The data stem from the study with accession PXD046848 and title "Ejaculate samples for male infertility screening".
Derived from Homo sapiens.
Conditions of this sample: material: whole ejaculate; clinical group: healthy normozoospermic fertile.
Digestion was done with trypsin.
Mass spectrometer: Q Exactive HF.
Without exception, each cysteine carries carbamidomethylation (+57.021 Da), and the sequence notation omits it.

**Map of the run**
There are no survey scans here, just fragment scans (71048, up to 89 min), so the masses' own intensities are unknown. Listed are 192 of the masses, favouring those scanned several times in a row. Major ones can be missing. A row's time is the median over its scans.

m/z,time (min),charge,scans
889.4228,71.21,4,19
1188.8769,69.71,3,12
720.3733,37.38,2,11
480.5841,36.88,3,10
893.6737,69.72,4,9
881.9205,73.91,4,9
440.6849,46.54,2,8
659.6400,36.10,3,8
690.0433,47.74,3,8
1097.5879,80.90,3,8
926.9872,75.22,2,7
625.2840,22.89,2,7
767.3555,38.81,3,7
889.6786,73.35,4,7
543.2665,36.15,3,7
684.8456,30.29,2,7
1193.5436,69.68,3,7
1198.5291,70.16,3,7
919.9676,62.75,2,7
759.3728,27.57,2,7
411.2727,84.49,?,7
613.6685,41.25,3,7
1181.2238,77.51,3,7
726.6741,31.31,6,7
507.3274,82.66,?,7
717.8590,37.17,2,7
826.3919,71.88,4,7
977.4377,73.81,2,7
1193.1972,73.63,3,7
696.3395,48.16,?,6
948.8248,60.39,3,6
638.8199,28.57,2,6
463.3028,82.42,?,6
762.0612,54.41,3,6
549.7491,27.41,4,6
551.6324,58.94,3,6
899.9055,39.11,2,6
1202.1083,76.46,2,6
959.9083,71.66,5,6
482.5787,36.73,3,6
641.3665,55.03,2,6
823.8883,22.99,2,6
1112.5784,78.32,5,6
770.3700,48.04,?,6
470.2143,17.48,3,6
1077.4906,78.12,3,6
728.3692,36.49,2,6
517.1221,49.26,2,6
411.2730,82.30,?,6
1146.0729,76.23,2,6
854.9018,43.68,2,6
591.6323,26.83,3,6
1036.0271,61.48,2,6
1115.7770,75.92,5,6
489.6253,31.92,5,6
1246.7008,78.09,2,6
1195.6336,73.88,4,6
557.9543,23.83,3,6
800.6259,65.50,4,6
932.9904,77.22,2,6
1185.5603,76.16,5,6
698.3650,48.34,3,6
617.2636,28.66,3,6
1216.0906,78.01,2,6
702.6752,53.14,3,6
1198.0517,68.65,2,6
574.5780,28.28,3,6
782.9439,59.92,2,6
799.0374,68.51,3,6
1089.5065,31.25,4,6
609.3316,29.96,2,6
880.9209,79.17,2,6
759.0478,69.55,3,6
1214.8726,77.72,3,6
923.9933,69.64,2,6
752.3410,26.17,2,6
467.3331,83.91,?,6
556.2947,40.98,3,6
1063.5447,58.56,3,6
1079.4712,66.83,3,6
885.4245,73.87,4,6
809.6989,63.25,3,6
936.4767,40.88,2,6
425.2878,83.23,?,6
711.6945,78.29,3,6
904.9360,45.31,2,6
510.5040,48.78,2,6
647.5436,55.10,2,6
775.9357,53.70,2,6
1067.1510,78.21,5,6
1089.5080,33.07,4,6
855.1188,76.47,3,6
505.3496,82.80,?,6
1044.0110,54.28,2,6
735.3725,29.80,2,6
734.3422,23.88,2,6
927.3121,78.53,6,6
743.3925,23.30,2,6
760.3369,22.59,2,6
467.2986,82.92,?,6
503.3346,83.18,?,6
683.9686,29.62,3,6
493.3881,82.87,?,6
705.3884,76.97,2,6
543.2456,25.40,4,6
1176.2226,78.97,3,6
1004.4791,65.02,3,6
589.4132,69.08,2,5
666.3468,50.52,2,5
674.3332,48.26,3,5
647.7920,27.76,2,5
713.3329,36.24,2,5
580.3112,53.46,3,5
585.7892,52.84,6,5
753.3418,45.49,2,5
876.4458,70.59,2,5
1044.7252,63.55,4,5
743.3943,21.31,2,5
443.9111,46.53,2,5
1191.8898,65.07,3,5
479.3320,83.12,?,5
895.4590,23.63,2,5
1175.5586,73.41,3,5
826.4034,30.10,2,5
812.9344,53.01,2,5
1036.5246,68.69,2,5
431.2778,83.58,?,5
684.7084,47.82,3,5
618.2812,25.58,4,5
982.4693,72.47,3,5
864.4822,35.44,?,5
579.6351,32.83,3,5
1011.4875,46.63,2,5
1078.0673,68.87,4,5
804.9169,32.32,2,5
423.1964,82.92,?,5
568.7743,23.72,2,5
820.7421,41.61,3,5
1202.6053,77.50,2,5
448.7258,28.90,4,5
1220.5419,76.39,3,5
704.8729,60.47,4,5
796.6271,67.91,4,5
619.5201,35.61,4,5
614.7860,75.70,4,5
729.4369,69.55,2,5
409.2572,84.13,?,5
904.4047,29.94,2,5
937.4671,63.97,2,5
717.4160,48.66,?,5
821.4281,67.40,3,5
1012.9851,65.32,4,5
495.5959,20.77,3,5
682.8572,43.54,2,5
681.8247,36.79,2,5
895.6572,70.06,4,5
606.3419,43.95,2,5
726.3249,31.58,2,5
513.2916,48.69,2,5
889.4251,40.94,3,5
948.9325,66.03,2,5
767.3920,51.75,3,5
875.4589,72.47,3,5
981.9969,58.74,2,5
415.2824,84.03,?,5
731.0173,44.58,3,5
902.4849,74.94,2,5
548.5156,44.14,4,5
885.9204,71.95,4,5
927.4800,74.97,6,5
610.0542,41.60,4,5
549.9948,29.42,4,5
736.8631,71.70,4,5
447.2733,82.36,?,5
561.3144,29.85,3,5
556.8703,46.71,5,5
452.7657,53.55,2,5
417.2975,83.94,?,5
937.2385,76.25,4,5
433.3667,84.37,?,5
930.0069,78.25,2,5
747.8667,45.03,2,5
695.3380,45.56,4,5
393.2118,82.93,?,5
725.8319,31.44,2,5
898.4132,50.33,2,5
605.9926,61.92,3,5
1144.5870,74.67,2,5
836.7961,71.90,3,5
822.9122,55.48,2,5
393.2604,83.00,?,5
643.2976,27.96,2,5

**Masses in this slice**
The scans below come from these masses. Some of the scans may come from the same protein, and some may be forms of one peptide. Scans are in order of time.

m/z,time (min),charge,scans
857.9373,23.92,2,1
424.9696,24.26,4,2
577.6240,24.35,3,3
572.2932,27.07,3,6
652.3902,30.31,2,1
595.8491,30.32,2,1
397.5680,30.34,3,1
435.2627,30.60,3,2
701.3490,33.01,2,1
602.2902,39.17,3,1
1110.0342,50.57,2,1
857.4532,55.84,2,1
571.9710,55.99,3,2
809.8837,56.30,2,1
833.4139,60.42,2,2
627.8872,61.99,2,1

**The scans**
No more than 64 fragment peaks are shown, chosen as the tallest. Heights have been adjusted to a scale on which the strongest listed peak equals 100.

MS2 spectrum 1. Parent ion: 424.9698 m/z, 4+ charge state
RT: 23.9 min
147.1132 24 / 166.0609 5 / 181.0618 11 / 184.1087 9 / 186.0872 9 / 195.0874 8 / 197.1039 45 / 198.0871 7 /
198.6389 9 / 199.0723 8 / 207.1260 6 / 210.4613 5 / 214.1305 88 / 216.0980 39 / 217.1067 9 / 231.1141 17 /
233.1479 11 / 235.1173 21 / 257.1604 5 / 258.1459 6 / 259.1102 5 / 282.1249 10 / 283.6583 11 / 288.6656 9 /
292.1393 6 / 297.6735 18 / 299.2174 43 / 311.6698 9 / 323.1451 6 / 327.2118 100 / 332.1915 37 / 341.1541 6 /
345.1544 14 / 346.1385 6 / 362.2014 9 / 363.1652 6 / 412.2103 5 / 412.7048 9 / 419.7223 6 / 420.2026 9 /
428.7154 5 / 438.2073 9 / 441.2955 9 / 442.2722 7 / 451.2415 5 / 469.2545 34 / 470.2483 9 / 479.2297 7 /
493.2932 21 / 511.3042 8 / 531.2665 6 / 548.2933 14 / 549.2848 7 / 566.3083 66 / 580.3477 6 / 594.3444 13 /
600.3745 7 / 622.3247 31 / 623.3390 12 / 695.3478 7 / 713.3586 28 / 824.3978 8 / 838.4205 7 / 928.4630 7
Peptide matches:
#1 GRLPSE[-18.0106]FSQFPHGQK (0.65)
#2 GRLPS[-18.0106]EFSQFPHGQK (0.25)
The fragments leave the site open.
Assignments, assuming the first: 327.2118 b3, 214.1305 b2, 566.3083 y5, 197.1039 b2-NH3, 299.2174 a3, 216.0980 int. SQ, 332.1915 y3, 469.2545 y4, 622.3247 b6, 147.1132 y1, 235.1173 int. PH, 493.2932 b5-H2O, 231.1141 int. E[-18.0106]F-CO, 345.1544 int. FSQ-H2O, 283.6583 y5++, 181.0618 int. SE[-18.0106]-H2O, 311.6698 b6++, 412.7048 y7-NH3++, 420.2026 b8-NH3++, 186.0872 int. GQ, 199.0723 int. SE[-18.0106], 511.3042 b5, 195.0874 int. HG, 824.3978 y7-NH3, 198.0871 int. SQ-H2O, 928.4630 y8, 549.2848 y5-NH3, 838.4205 b8-H2O, 346.1385 int. SE[-18.0106]F, 258.1459 y2-NH3, 363.1652 int. FSQ, 323.1451 int. HGQ, 207.1260 int. PH-CO, 292.1393 int. PHG, 419.7223 b8-H2O++, 451.2415 y4-H2O, 428.7154 b8++, 259.1102 int. E[-18.0106]F, 257.1604 y2-H2O

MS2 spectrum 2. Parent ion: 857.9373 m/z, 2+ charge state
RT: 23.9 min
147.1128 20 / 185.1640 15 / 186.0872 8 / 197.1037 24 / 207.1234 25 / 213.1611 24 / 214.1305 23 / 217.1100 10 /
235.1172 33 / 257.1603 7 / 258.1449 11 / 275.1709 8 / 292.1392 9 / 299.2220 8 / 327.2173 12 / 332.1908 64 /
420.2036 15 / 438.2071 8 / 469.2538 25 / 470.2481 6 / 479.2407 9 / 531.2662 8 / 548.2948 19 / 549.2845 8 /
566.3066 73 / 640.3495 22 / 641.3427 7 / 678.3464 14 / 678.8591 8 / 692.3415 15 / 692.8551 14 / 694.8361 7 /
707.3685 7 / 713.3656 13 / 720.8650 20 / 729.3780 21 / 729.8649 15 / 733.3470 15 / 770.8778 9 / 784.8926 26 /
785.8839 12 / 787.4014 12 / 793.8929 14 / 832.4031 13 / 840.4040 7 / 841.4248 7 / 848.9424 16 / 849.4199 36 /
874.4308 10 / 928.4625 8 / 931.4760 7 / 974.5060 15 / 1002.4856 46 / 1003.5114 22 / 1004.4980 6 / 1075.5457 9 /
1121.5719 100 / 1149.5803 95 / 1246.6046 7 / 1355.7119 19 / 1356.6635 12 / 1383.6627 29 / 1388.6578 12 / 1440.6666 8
Peptide matches:
#1 GRLPSEFSQFPHGQK (0.99)
Assignments: 1121.5719 a10, 1149.5803 b10, 566.3066 y5, 332.1908 y3, 1002.4856 b9, 849.4199 precursor-NH3++, 235.1172 int. PH, 1383.6627 b12, 784.8926 b14++, 207.1234 int. PH-CO, 469.2538 y4, 197.1037 b2-NH3, 214.1305 b2, 640.3495 b6, 720.8650 b13++, 147.1128 y1, 848.9424 precursor-H2O++, 692.3415 b12++, 974.5060 a9, 713.3656 y6, 787.4014 b7, 327.2173 b3, 1388.6578 y12, 258.1449 y2-NH3, 874.4308 b8, 1075.5457 y9, 292.1392 int. PHG, 928.4625 y8, 275.1709 y2, 299.2220 a3, 549.2845 y5-NH3, 186.0872 int. GQ, 1246.6046 b11, 841.4248 y7, 694.8361 y12++, 257.1603 y2-H2O

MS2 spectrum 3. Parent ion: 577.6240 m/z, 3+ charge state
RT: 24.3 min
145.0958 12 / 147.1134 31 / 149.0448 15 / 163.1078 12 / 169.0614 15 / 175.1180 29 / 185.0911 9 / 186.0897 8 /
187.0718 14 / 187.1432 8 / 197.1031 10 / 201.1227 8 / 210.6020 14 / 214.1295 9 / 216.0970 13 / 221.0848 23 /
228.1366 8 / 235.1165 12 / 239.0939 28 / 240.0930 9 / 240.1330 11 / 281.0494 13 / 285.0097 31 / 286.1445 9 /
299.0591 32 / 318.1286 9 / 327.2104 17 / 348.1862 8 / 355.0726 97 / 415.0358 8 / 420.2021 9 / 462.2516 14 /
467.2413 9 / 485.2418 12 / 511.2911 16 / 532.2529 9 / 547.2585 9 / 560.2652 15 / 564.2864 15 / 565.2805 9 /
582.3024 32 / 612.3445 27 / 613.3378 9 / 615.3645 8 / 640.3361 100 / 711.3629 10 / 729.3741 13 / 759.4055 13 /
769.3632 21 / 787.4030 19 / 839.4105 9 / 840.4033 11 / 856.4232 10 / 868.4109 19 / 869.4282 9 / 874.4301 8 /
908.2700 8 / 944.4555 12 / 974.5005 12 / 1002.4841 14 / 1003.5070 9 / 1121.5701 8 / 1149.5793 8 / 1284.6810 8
Peptide matches: none found

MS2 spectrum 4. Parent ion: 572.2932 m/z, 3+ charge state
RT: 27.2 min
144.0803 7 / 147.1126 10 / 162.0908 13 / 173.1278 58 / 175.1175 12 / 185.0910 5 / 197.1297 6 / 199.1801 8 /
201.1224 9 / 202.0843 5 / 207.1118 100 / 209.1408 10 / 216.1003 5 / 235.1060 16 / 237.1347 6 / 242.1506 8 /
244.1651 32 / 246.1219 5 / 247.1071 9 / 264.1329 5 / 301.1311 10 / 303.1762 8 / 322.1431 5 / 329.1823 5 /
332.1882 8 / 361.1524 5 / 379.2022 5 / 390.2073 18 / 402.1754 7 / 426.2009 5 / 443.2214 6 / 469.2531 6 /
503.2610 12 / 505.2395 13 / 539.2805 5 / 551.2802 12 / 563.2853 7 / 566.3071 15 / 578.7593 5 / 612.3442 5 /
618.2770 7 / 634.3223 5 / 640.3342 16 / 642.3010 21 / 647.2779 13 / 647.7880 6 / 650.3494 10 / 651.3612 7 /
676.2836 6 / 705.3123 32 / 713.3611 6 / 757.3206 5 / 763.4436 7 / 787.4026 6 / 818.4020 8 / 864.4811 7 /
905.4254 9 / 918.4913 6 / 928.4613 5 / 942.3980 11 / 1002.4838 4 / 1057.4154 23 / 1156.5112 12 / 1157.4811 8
Same neutral mass as scan 2, in a different charge state, but 3 min later. Shared peaks include scan 2's b7, b9, y1, y3, y4, y5, y6 and y8.
Peptide matches:
#1 GRLPSEFSQFPHGQK (0.90)
Assignments: 640.3342 b6, 566.3071 y5, 147.1126 y1, 332.1882 y3, 713.3611 y6, 469.2531 y4, 787.4026 b7, 612.3442 a6, 928.4613 y8, 1002.4838 b9
Further peaks fit a co-eluting peptide: QISNLQQSISDAEQR/3 at m/z 572.96, with 175.1175 y1, 303.1762 y2, 443.2214 b4, 618.2770 y5, 705.3123 y6, 905.4254 y8

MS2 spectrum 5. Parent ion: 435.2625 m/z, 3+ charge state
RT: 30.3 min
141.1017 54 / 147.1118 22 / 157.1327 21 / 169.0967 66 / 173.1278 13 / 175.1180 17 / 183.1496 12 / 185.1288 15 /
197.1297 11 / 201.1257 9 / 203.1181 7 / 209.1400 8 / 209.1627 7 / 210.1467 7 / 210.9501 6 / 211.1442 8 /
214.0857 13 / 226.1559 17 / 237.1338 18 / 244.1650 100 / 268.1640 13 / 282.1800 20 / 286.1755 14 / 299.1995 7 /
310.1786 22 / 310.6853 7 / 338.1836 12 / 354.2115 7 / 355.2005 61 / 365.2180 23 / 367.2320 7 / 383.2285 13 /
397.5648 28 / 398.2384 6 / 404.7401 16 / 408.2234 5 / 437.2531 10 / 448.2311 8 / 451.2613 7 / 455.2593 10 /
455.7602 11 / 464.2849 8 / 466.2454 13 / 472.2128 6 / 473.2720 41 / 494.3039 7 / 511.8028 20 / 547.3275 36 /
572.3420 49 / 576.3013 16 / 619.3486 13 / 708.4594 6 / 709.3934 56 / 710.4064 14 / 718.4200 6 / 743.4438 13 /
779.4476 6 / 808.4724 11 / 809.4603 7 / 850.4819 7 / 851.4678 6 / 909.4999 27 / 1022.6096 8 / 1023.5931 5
Peptide matches:
#1 LPALTVHVTQPK (0.99)
Assignments: 244.1650 y2, 169.0967 int. PA, 355.2005 y6++, 709.3934 y6, 141.1017 int. PA-CO, 572.3420 y5, 473.2720 y4, 547.3275 y10++, 397.5648 y11+++, 909.4999 y8, 365.2180 y10+++, 147.1118 y1, 157.1327 int. AL-CO, 282.1800 b3, 511.8028 y9++, 237.1338 int. VH, 226.1559 y2-H2O, 404.7401 y7++, 185.1288 int. AL, 286.1755 int. ALT, 268.1640 int. ALT-H2O, 383.2285 int. PALT, 338.1836 int. TVH, 183.1496 a2, 455.7602 y8++ isotope, 808.4724 y7, 455.2593 y8++, 437.2531 int. TVHV, 211.1442 b2, 1022.6096 y9, 209.1400 int. VH-CO, 354.2115 y3-H2O

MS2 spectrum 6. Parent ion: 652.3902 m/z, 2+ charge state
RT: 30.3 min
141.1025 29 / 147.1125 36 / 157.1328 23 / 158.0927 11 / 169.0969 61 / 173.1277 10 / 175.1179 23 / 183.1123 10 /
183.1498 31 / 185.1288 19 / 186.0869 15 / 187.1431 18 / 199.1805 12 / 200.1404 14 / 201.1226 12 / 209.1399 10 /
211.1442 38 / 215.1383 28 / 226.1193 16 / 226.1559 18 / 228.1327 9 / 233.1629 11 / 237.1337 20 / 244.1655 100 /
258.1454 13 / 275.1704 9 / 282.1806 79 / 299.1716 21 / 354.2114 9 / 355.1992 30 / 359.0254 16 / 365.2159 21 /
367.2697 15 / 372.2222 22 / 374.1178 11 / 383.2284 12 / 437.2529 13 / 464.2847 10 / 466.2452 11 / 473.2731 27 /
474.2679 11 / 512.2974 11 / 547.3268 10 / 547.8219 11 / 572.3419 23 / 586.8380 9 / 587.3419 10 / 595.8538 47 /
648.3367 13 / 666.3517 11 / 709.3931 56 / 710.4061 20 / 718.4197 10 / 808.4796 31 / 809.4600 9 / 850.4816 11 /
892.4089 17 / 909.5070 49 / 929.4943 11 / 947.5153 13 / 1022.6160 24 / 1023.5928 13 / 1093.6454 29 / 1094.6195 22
The same neutral mass as scan 5, in a different charge state and at about the same time. Recurring here: scan 5's y4, y5, y6, y6++, y7, y8, y9 and y10++.
Peptide matches:
#1 LPALTVHVTQPK (0.99)
Assignments: 244.1655 y2, 282.1806 b3, 169.0969 int. PA, 709.3931 y6, 909.5070 y8, 595.8538 y11++, 211.1442 b2, 147.1125 y1, 808.4796 y7, 183.1498 a2, 355.1992 y6++, 1093.6454 y10, 141.1025 int. PA-CO, 215.1383 int. LT, 473.2731 y4, 1022.6160 y9, 157.1328 int. AL-CO, 572.3419 y5, 372.2222 y3, 237.1337 int. VH, 185.1288 int. AL, 226.1559 y2-H2O, 187.1431 int. LT-CO, 226.1193 int. QP, 437.2529 int. TVHV, 201.1226 int. TV, 383.2284 int. PALT, 183.1123 int. TV-H2O, 547.3268 y10++, 209.1399 int. VH-CO, 173.1277 int. TV-CO, 587.3419 y11-NH3++, 354.2114 y3-H2O, 586.8380 y11-H2O++

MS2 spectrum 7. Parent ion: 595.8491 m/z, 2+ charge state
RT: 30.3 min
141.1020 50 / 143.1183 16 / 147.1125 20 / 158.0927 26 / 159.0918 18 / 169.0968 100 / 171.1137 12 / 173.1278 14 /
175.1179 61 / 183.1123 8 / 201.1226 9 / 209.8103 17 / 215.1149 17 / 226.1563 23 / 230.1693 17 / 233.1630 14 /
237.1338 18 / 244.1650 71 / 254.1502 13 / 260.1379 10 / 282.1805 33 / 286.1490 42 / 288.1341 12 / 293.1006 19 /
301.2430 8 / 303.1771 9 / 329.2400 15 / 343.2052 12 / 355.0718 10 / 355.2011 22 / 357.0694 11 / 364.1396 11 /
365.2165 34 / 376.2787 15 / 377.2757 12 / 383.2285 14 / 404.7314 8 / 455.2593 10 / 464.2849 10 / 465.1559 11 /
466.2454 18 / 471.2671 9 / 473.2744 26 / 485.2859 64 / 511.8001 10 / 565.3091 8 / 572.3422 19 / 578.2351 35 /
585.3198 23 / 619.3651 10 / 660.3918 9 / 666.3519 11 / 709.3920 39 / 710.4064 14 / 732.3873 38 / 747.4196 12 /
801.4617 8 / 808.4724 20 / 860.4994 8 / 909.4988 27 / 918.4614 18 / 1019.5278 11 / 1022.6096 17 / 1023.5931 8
Relative to scan 5, the neutral mass is about 113.08 Da lighter. The peaks in common include scan 5's y6, y6++, y7, y7++, y8, y8++, y9 and y9++. Moved by the same mass: scan 5's b3 to 169.0968 (b2 here).
Peptide matches:
#1 PALTVHVTQPK (0.99)
Assignments: 169.0968 b2, 244.1650 y2, 141.1020 a2, 709.3920 y6, 365.2165 b4-H2O, 282.1805 b3, 909.4988 y8, 473.2744 y4, 226.1563 y2-H2O, 355.2011 y6++, 808.4724 y7, 147.1125 y1, 572.3422 y5, 237.1338 int. VH, 1022.6096 y9, 173.1278 int. TV-CO, 383.2285 b4, 455.2593 y8++, 511.8001 y9++, 619.3651 b6, 464.2849 b5-H2O, 201.1226 int. TV, 801.4617 b8-H2O, 404.7314 y7++, 183.1123 int. TV-H2O

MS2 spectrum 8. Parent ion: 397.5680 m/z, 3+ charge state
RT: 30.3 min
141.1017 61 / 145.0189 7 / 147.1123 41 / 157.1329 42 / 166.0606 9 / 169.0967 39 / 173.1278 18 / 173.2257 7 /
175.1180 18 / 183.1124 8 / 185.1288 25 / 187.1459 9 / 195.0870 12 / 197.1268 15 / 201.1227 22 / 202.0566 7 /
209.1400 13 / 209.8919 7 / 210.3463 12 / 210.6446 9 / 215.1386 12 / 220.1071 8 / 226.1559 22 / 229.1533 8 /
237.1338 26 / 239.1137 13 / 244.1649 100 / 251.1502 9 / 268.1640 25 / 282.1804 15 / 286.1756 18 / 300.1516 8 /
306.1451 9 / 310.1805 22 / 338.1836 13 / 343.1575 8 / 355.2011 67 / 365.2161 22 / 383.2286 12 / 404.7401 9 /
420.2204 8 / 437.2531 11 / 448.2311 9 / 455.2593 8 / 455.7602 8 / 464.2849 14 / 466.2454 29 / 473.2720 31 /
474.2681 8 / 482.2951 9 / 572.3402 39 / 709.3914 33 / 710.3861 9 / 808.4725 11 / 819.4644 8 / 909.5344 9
Same neutral mass as scan 7, in a different charge state and at about the same time. The peaks in common include that scan's y2, y4, y5, y6, y6++, y7, y7++ and y8++.
Peptide matches:
#1 PALTVHVTQPK (0.99)
Assignments: 244.1649 y2, 355.2011 y6++, 141.1017 a2, 157.1329 int. AL-CO, 147.1123 y1, 169.0967 b2, 572.3402 y5, 709.3914 y6, 473.2720 y4, 237.1338 int. VH, 268.1640 int. ALT-H2O, 185.1288 int. AL, 365.2161 b4-H2O, 226.1559 y2-H2O, 201.1227 int. TV, 310.1805 b6++, 173.1278 int. TV-CO, 286.1756 int. ALT, 197.1268 int. LT-H2O, 282.1804 b3, 464.2849 b5-H2O, 209.1400 int. VH-CO, 338.1836 int. TVH, 383.2286 b4, 215.1386 int. LT, 808.4725 y7, 404.7401 y7++, 482.2951 b5, 819.4644 b8, 455.7602 y8++ isotope, 474.2681 b9++, 183.1124 int. TV-H2O, 455.2593 y8++

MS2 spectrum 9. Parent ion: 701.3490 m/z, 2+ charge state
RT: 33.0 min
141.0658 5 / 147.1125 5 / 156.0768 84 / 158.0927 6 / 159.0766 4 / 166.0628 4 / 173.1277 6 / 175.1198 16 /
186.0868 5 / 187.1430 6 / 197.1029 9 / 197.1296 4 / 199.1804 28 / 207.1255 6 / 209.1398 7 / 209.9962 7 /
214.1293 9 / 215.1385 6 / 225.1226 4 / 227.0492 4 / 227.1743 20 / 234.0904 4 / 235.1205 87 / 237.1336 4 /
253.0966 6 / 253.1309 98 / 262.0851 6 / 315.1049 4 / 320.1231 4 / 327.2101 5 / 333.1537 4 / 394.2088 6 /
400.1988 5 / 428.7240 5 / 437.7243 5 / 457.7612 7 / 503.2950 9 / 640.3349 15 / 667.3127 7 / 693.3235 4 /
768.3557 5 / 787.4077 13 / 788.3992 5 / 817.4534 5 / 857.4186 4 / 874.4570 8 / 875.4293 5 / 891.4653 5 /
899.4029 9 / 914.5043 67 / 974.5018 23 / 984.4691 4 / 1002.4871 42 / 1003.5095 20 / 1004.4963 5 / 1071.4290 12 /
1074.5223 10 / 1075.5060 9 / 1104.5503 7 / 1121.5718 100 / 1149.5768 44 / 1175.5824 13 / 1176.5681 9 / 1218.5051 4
Relative to scan 4, the neutral mass is about 313.17 Da lighter. The peaks in common include that scan's b6, b7 and b9. Moved by the same mass: scan 4's y4 to 156.0768 (y1 here), y5 to 253.1309 (y2 here).
Peptide matches:
#1 GRLPSEFSQFPH (0.99)
Assignments: 1121.5718 a10, 253.1309 y2, 235.1205 y2-H2O, 156.0768 y1, 1149.5768 b10, 1002.4871 b9, 974.5018 a9, 640.3349 b6, 787.4077 b7, 214.1293 b2, 197.1029 b2-NH3, 874.4570 b8, 394.2088 b7++, 400.1988 y3, 327.2101 b3, 428.7240 b8-H2O++, 437.7243 b8++, 857.4186 b8-NH3

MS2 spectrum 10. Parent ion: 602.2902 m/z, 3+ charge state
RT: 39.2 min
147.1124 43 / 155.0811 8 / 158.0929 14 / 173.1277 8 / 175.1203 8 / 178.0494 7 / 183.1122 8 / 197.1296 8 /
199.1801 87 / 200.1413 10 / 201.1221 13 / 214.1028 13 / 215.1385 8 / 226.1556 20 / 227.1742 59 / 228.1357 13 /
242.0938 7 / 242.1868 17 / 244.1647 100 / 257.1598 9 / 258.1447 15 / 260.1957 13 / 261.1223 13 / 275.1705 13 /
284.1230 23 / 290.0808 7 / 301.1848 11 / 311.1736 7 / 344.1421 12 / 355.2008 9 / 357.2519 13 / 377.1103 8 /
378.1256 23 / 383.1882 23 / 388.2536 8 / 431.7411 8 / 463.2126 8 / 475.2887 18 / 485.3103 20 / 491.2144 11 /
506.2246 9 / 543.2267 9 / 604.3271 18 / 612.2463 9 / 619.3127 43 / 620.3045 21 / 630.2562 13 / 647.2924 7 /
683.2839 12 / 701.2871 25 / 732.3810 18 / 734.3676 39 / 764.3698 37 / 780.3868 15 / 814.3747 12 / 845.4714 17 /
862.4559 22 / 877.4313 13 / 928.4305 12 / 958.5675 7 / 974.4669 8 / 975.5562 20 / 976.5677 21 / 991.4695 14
Peptide matches:
#1 PGEVCSALNLCESLQK (0.99)
Assignments: 147.1124 y1, 764.3698 y6, 701.2871 b7, 383.1882 b4, 284.1230 b3, 475.2887 y4, 604.3271 y5, 258.1447 y2-NH3, 991.4695 y8, 877.4313 y7, 630.2562 b6, 275.1705 y2, 814.3747 b8, 928.4305 b9, 683.2839 b7-H2O, 543.2267 b5, 257.1598 y2-H2O, 612.2463 b6-H2O, 155.0811 b2, 974.4669 y8-NH3, 388.2536 y3, 377.1103 int. CES

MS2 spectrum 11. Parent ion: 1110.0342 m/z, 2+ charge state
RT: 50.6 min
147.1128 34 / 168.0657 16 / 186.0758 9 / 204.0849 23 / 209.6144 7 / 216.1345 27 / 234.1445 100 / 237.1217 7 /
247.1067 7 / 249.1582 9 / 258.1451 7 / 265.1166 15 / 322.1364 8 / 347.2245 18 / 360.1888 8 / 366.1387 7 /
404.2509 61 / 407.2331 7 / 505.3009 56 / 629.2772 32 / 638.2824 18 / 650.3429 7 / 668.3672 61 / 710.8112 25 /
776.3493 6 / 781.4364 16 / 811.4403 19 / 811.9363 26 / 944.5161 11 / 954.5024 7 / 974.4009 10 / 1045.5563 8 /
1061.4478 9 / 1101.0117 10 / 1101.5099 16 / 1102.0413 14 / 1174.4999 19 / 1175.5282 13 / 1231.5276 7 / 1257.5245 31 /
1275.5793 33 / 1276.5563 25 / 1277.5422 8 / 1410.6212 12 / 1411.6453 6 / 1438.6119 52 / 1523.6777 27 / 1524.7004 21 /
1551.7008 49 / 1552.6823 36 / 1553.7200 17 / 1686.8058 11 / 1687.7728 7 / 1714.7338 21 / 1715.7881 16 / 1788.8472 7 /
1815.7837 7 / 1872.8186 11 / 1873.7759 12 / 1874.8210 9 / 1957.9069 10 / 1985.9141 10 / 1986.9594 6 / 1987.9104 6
Peptide matches:
#1 LVEGM[+15.9949]DFHRFYFENALSK (0.75)
Assignments: 234.1445 y2, 147.1128 y1, 216.1345 y2-H2O, 347.2245 y3, 1101.5099 b9, 1872.8186 b15, 1101.0117 precursor-H2O++, 1985.9141 b16, 1687.7728 b13, 1411.6453 b11

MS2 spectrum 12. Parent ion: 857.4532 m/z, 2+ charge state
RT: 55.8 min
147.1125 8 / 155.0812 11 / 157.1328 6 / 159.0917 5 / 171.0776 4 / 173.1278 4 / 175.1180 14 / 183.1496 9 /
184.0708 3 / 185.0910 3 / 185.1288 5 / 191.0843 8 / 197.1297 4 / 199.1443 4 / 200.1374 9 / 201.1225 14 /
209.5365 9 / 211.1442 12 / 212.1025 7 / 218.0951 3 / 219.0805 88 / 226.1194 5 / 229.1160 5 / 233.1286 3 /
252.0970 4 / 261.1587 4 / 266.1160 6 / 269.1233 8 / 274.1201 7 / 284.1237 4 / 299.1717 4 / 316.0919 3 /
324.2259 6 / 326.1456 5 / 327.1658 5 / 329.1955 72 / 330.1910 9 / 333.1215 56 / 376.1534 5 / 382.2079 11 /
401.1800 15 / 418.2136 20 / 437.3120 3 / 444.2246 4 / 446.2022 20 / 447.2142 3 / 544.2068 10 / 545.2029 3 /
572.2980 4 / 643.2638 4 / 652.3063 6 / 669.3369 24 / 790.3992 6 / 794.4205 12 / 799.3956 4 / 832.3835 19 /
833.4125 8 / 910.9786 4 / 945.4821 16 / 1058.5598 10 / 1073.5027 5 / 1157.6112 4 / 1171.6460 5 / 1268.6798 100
Peptide matches:
#1 M[+15.9949]ANIPLLLYPQDGPR (0.99)
Assignments: 1268.6798 y11, 219.0805 b2, 329.1955 y3, 333.1215 b3, 669.3369 y6, 418.2136 a4, 446.2022 b4, 832.3835 y7, 945.4821 y8, 175.1180 y1, 211.1442 int. IP, 382.2079 b4-CH4SO, 155.0812 b2-CH4SO, 1058.5598 y9, 183.1496 int. IP-CO, 191.0843 a2, 269.1233 b3-CH4SO, 324.2259 int. IPL, 652.3063 y6-NH3, 226.1194 int. PQ, 1171.6460 y10, 299.1717 int. ANI, 444.2246 y4, 437.3120 int. IPLL, 316.0919 b3-NH3

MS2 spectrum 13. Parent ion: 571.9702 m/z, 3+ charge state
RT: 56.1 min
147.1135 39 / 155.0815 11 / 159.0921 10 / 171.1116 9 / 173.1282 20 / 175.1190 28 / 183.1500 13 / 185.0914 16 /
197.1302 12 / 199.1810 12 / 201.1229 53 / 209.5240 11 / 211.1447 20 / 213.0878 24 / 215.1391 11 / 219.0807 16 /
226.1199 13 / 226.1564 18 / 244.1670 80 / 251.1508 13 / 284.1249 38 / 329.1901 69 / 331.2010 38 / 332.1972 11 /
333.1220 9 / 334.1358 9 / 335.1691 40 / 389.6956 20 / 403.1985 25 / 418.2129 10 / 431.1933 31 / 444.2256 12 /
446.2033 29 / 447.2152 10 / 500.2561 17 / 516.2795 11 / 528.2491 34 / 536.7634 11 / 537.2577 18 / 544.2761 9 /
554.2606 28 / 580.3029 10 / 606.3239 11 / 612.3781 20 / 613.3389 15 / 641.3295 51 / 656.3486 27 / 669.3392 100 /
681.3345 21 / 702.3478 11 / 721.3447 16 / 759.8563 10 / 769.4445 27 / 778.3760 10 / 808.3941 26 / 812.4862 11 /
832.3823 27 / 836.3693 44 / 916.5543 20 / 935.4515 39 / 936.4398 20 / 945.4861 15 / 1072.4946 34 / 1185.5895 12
The same neutral mass as scan 12, at another charge and at about the same time. The peaks in common include that scan's b3, b4, y1, y3, y4, y6, y7 and y8.
Peptide matches:
#1 M[+15.9949]ANIPLLLYPQDGPR (0.99)
Assignments: 669.3392 y6, 329.1901 y3, 335.1691 y6++, 446.2033 b4, 175.1190 y1, 554.2606 y5-H2O, 832.3823 y7, 656.3486 b6, 219.0807 b2, 945.4861 y8, 444.2256 y4, 155.0815 b2-CH4SO, 418.2129 a4, 333.1220 b3

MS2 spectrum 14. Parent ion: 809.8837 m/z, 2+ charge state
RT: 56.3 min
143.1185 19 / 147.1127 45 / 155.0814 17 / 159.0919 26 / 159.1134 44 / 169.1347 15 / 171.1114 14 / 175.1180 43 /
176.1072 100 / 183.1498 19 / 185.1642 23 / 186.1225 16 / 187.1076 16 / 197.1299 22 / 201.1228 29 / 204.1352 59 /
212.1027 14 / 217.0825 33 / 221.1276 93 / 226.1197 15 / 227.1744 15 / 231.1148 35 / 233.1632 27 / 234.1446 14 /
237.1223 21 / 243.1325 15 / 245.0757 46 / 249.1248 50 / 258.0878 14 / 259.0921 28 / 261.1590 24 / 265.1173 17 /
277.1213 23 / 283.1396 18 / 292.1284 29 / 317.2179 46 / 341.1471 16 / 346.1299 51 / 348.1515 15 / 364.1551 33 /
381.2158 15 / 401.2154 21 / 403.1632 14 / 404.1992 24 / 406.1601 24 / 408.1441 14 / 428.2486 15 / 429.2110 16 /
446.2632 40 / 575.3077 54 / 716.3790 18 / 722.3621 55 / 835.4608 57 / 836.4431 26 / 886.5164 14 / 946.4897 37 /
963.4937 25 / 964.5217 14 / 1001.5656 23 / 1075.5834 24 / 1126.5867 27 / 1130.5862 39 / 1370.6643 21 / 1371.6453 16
Peptide matches:
#1 FTDEYQLFEELGK (0.99)
Assignments: 221.1276 a2, 204.1352 y2, 835.4608 y7, 575.3077 y5, 249.1248 b2, 317.2179 y3, 147.1127 y1, 446.2632 y4, 946.4897 y8-NH3, 231.1148 b2-H2O, 364.1551 b3, 1126.5867 y9, 406.1601 int. FEE, 1370.6643 y11, 187.1076 y2-NH3, 428.2486 y4-H2O, 408.1441 int. DEY

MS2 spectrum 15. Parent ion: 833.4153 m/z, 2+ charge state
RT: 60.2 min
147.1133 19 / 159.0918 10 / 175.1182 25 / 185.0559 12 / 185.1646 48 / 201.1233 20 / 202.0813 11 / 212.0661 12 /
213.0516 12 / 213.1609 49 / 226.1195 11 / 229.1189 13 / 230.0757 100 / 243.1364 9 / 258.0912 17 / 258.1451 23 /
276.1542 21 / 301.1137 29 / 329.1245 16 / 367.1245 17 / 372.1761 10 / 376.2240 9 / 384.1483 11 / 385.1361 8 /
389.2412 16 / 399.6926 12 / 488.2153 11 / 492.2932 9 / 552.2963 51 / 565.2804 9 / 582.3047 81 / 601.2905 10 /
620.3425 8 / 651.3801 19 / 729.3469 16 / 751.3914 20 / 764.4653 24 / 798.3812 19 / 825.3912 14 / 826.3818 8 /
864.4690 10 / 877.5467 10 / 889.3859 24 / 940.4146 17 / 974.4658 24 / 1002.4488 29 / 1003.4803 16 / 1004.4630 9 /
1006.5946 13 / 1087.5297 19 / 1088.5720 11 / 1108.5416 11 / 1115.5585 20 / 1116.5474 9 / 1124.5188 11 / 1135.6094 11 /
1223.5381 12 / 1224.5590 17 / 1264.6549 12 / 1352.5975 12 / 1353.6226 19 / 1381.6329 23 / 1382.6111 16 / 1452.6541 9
Peptide matches:
#1 DNATEEEILVYLEK (0.99)
Assignments: 230.0757 b2, 552.2963 y4, 301.1137 b3, 764.4653 y6, 258.1451 y2-H2O, 276.1542 y2, 651.3801 y5, 147.1133 y1, 389.2412 y3, 1006.5946 y8, 213.0516 b2-NH3, 1264.6549 y10, 212.0661 b2-H2O, 1135.6094 y9, 384.1483 b4-H2O, 202.0813 a2, 877.5467 y7, 372.1761 int. EEI, 376.2240 int. LVY, 385.1361 b4-NH3

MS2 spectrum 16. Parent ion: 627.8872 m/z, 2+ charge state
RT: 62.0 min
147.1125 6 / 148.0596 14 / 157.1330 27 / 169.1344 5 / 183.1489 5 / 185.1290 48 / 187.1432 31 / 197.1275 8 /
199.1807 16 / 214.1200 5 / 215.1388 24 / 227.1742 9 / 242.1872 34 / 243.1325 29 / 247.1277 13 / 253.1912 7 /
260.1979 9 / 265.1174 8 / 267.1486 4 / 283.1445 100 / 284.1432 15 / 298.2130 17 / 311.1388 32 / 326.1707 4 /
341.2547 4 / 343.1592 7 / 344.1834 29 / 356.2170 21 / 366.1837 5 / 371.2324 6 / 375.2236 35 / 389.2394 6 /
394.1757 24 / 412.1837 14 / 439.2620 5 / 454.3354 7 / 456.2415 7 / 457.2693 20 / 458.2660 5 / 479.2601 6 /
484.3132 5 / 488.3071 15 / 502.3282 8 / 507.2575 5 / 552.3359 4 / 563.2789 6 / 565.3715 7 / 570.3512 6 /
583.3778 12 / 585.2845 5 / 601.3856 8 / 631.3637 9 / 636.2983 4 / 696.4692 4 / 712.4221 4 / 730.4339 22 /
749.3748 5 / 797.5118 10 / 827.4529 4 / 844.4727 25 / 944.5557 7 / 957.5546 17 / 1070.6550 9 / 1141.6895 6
Peptide matches:
#1 IALLNVELELK (0.99)
Assignments: 185.1290 b2, 242.1872 y2-H2O, 157.1330 a2, 844.4727 y7, 730.4339 y6, 356.2170 int. LEL, 957.5546 y8, 298.2130 b3, 1070.6550 y9, 631.3637 y5, 260.1979 y2, 502.3282 y4, 343.1592 int. NVE, 389.2394 y3, 147.1125 y1, 1141.6895 y10, 371.2324 y3-H2O, 484.3132 y4-H2O, 712.4221 y6-H2O, 827.4529 y7-NH3

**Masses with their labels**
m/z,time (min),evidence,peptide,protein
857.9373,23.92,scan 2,GRLPSEFSQFPHGQK,SEMG1
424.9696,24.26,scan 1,GRLPSE[-18.0106]FSQFPHGQK (site uncertain),SEMG1
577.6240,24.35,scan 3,unassigned,-
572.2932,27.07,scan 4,GRLPSEFSQFPHGQK,SEMG1
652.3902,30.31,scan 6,LPALTVHVTQPK,PSAP
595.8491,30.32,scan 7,PALTVHVTQPK,PSAP
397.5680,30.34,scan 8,PALTVHVTQPK,PSAP
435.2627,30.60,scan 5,LPALTVHVTQPK,PSAP
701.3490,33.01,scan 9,GRLPSEFSQFPH,SEMG1
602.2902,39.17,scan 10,PGEVCSALNLCESLQK,PSAP
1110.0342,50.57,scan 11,LVEGM[+15.9949]DFHRFYFENALSK (uncertain),"CAMK2D, if the peptide is right"
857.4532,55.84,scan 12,M[+15.9949]ANIPLLLYPQDGPR,PSAP
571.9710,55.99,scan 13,M[+15.9949]ANIPLLLYPQDGPR,PSAP
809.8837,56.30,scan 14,FTDEYQLFEELGK,CAMK2D
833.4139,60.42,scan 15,DNATEEEILVYLEK,PSAP
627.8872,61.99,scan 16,IALLNVELELK,CCT7

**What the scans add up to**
- Scans 1, 2, 4 and 9: 2 peptides of Semenogelin-1 (SEMG1, P04279). These scans cover residues 30-44 of its 462 residues.
- Scans 5, 6, 7, 8, 10, 12, 13 and 15: 5 peptides of Prosaposin (PSAP, P07602). These scans cover residues 79-92, 128-143, 172-186 and 393-404 of its 524 residues.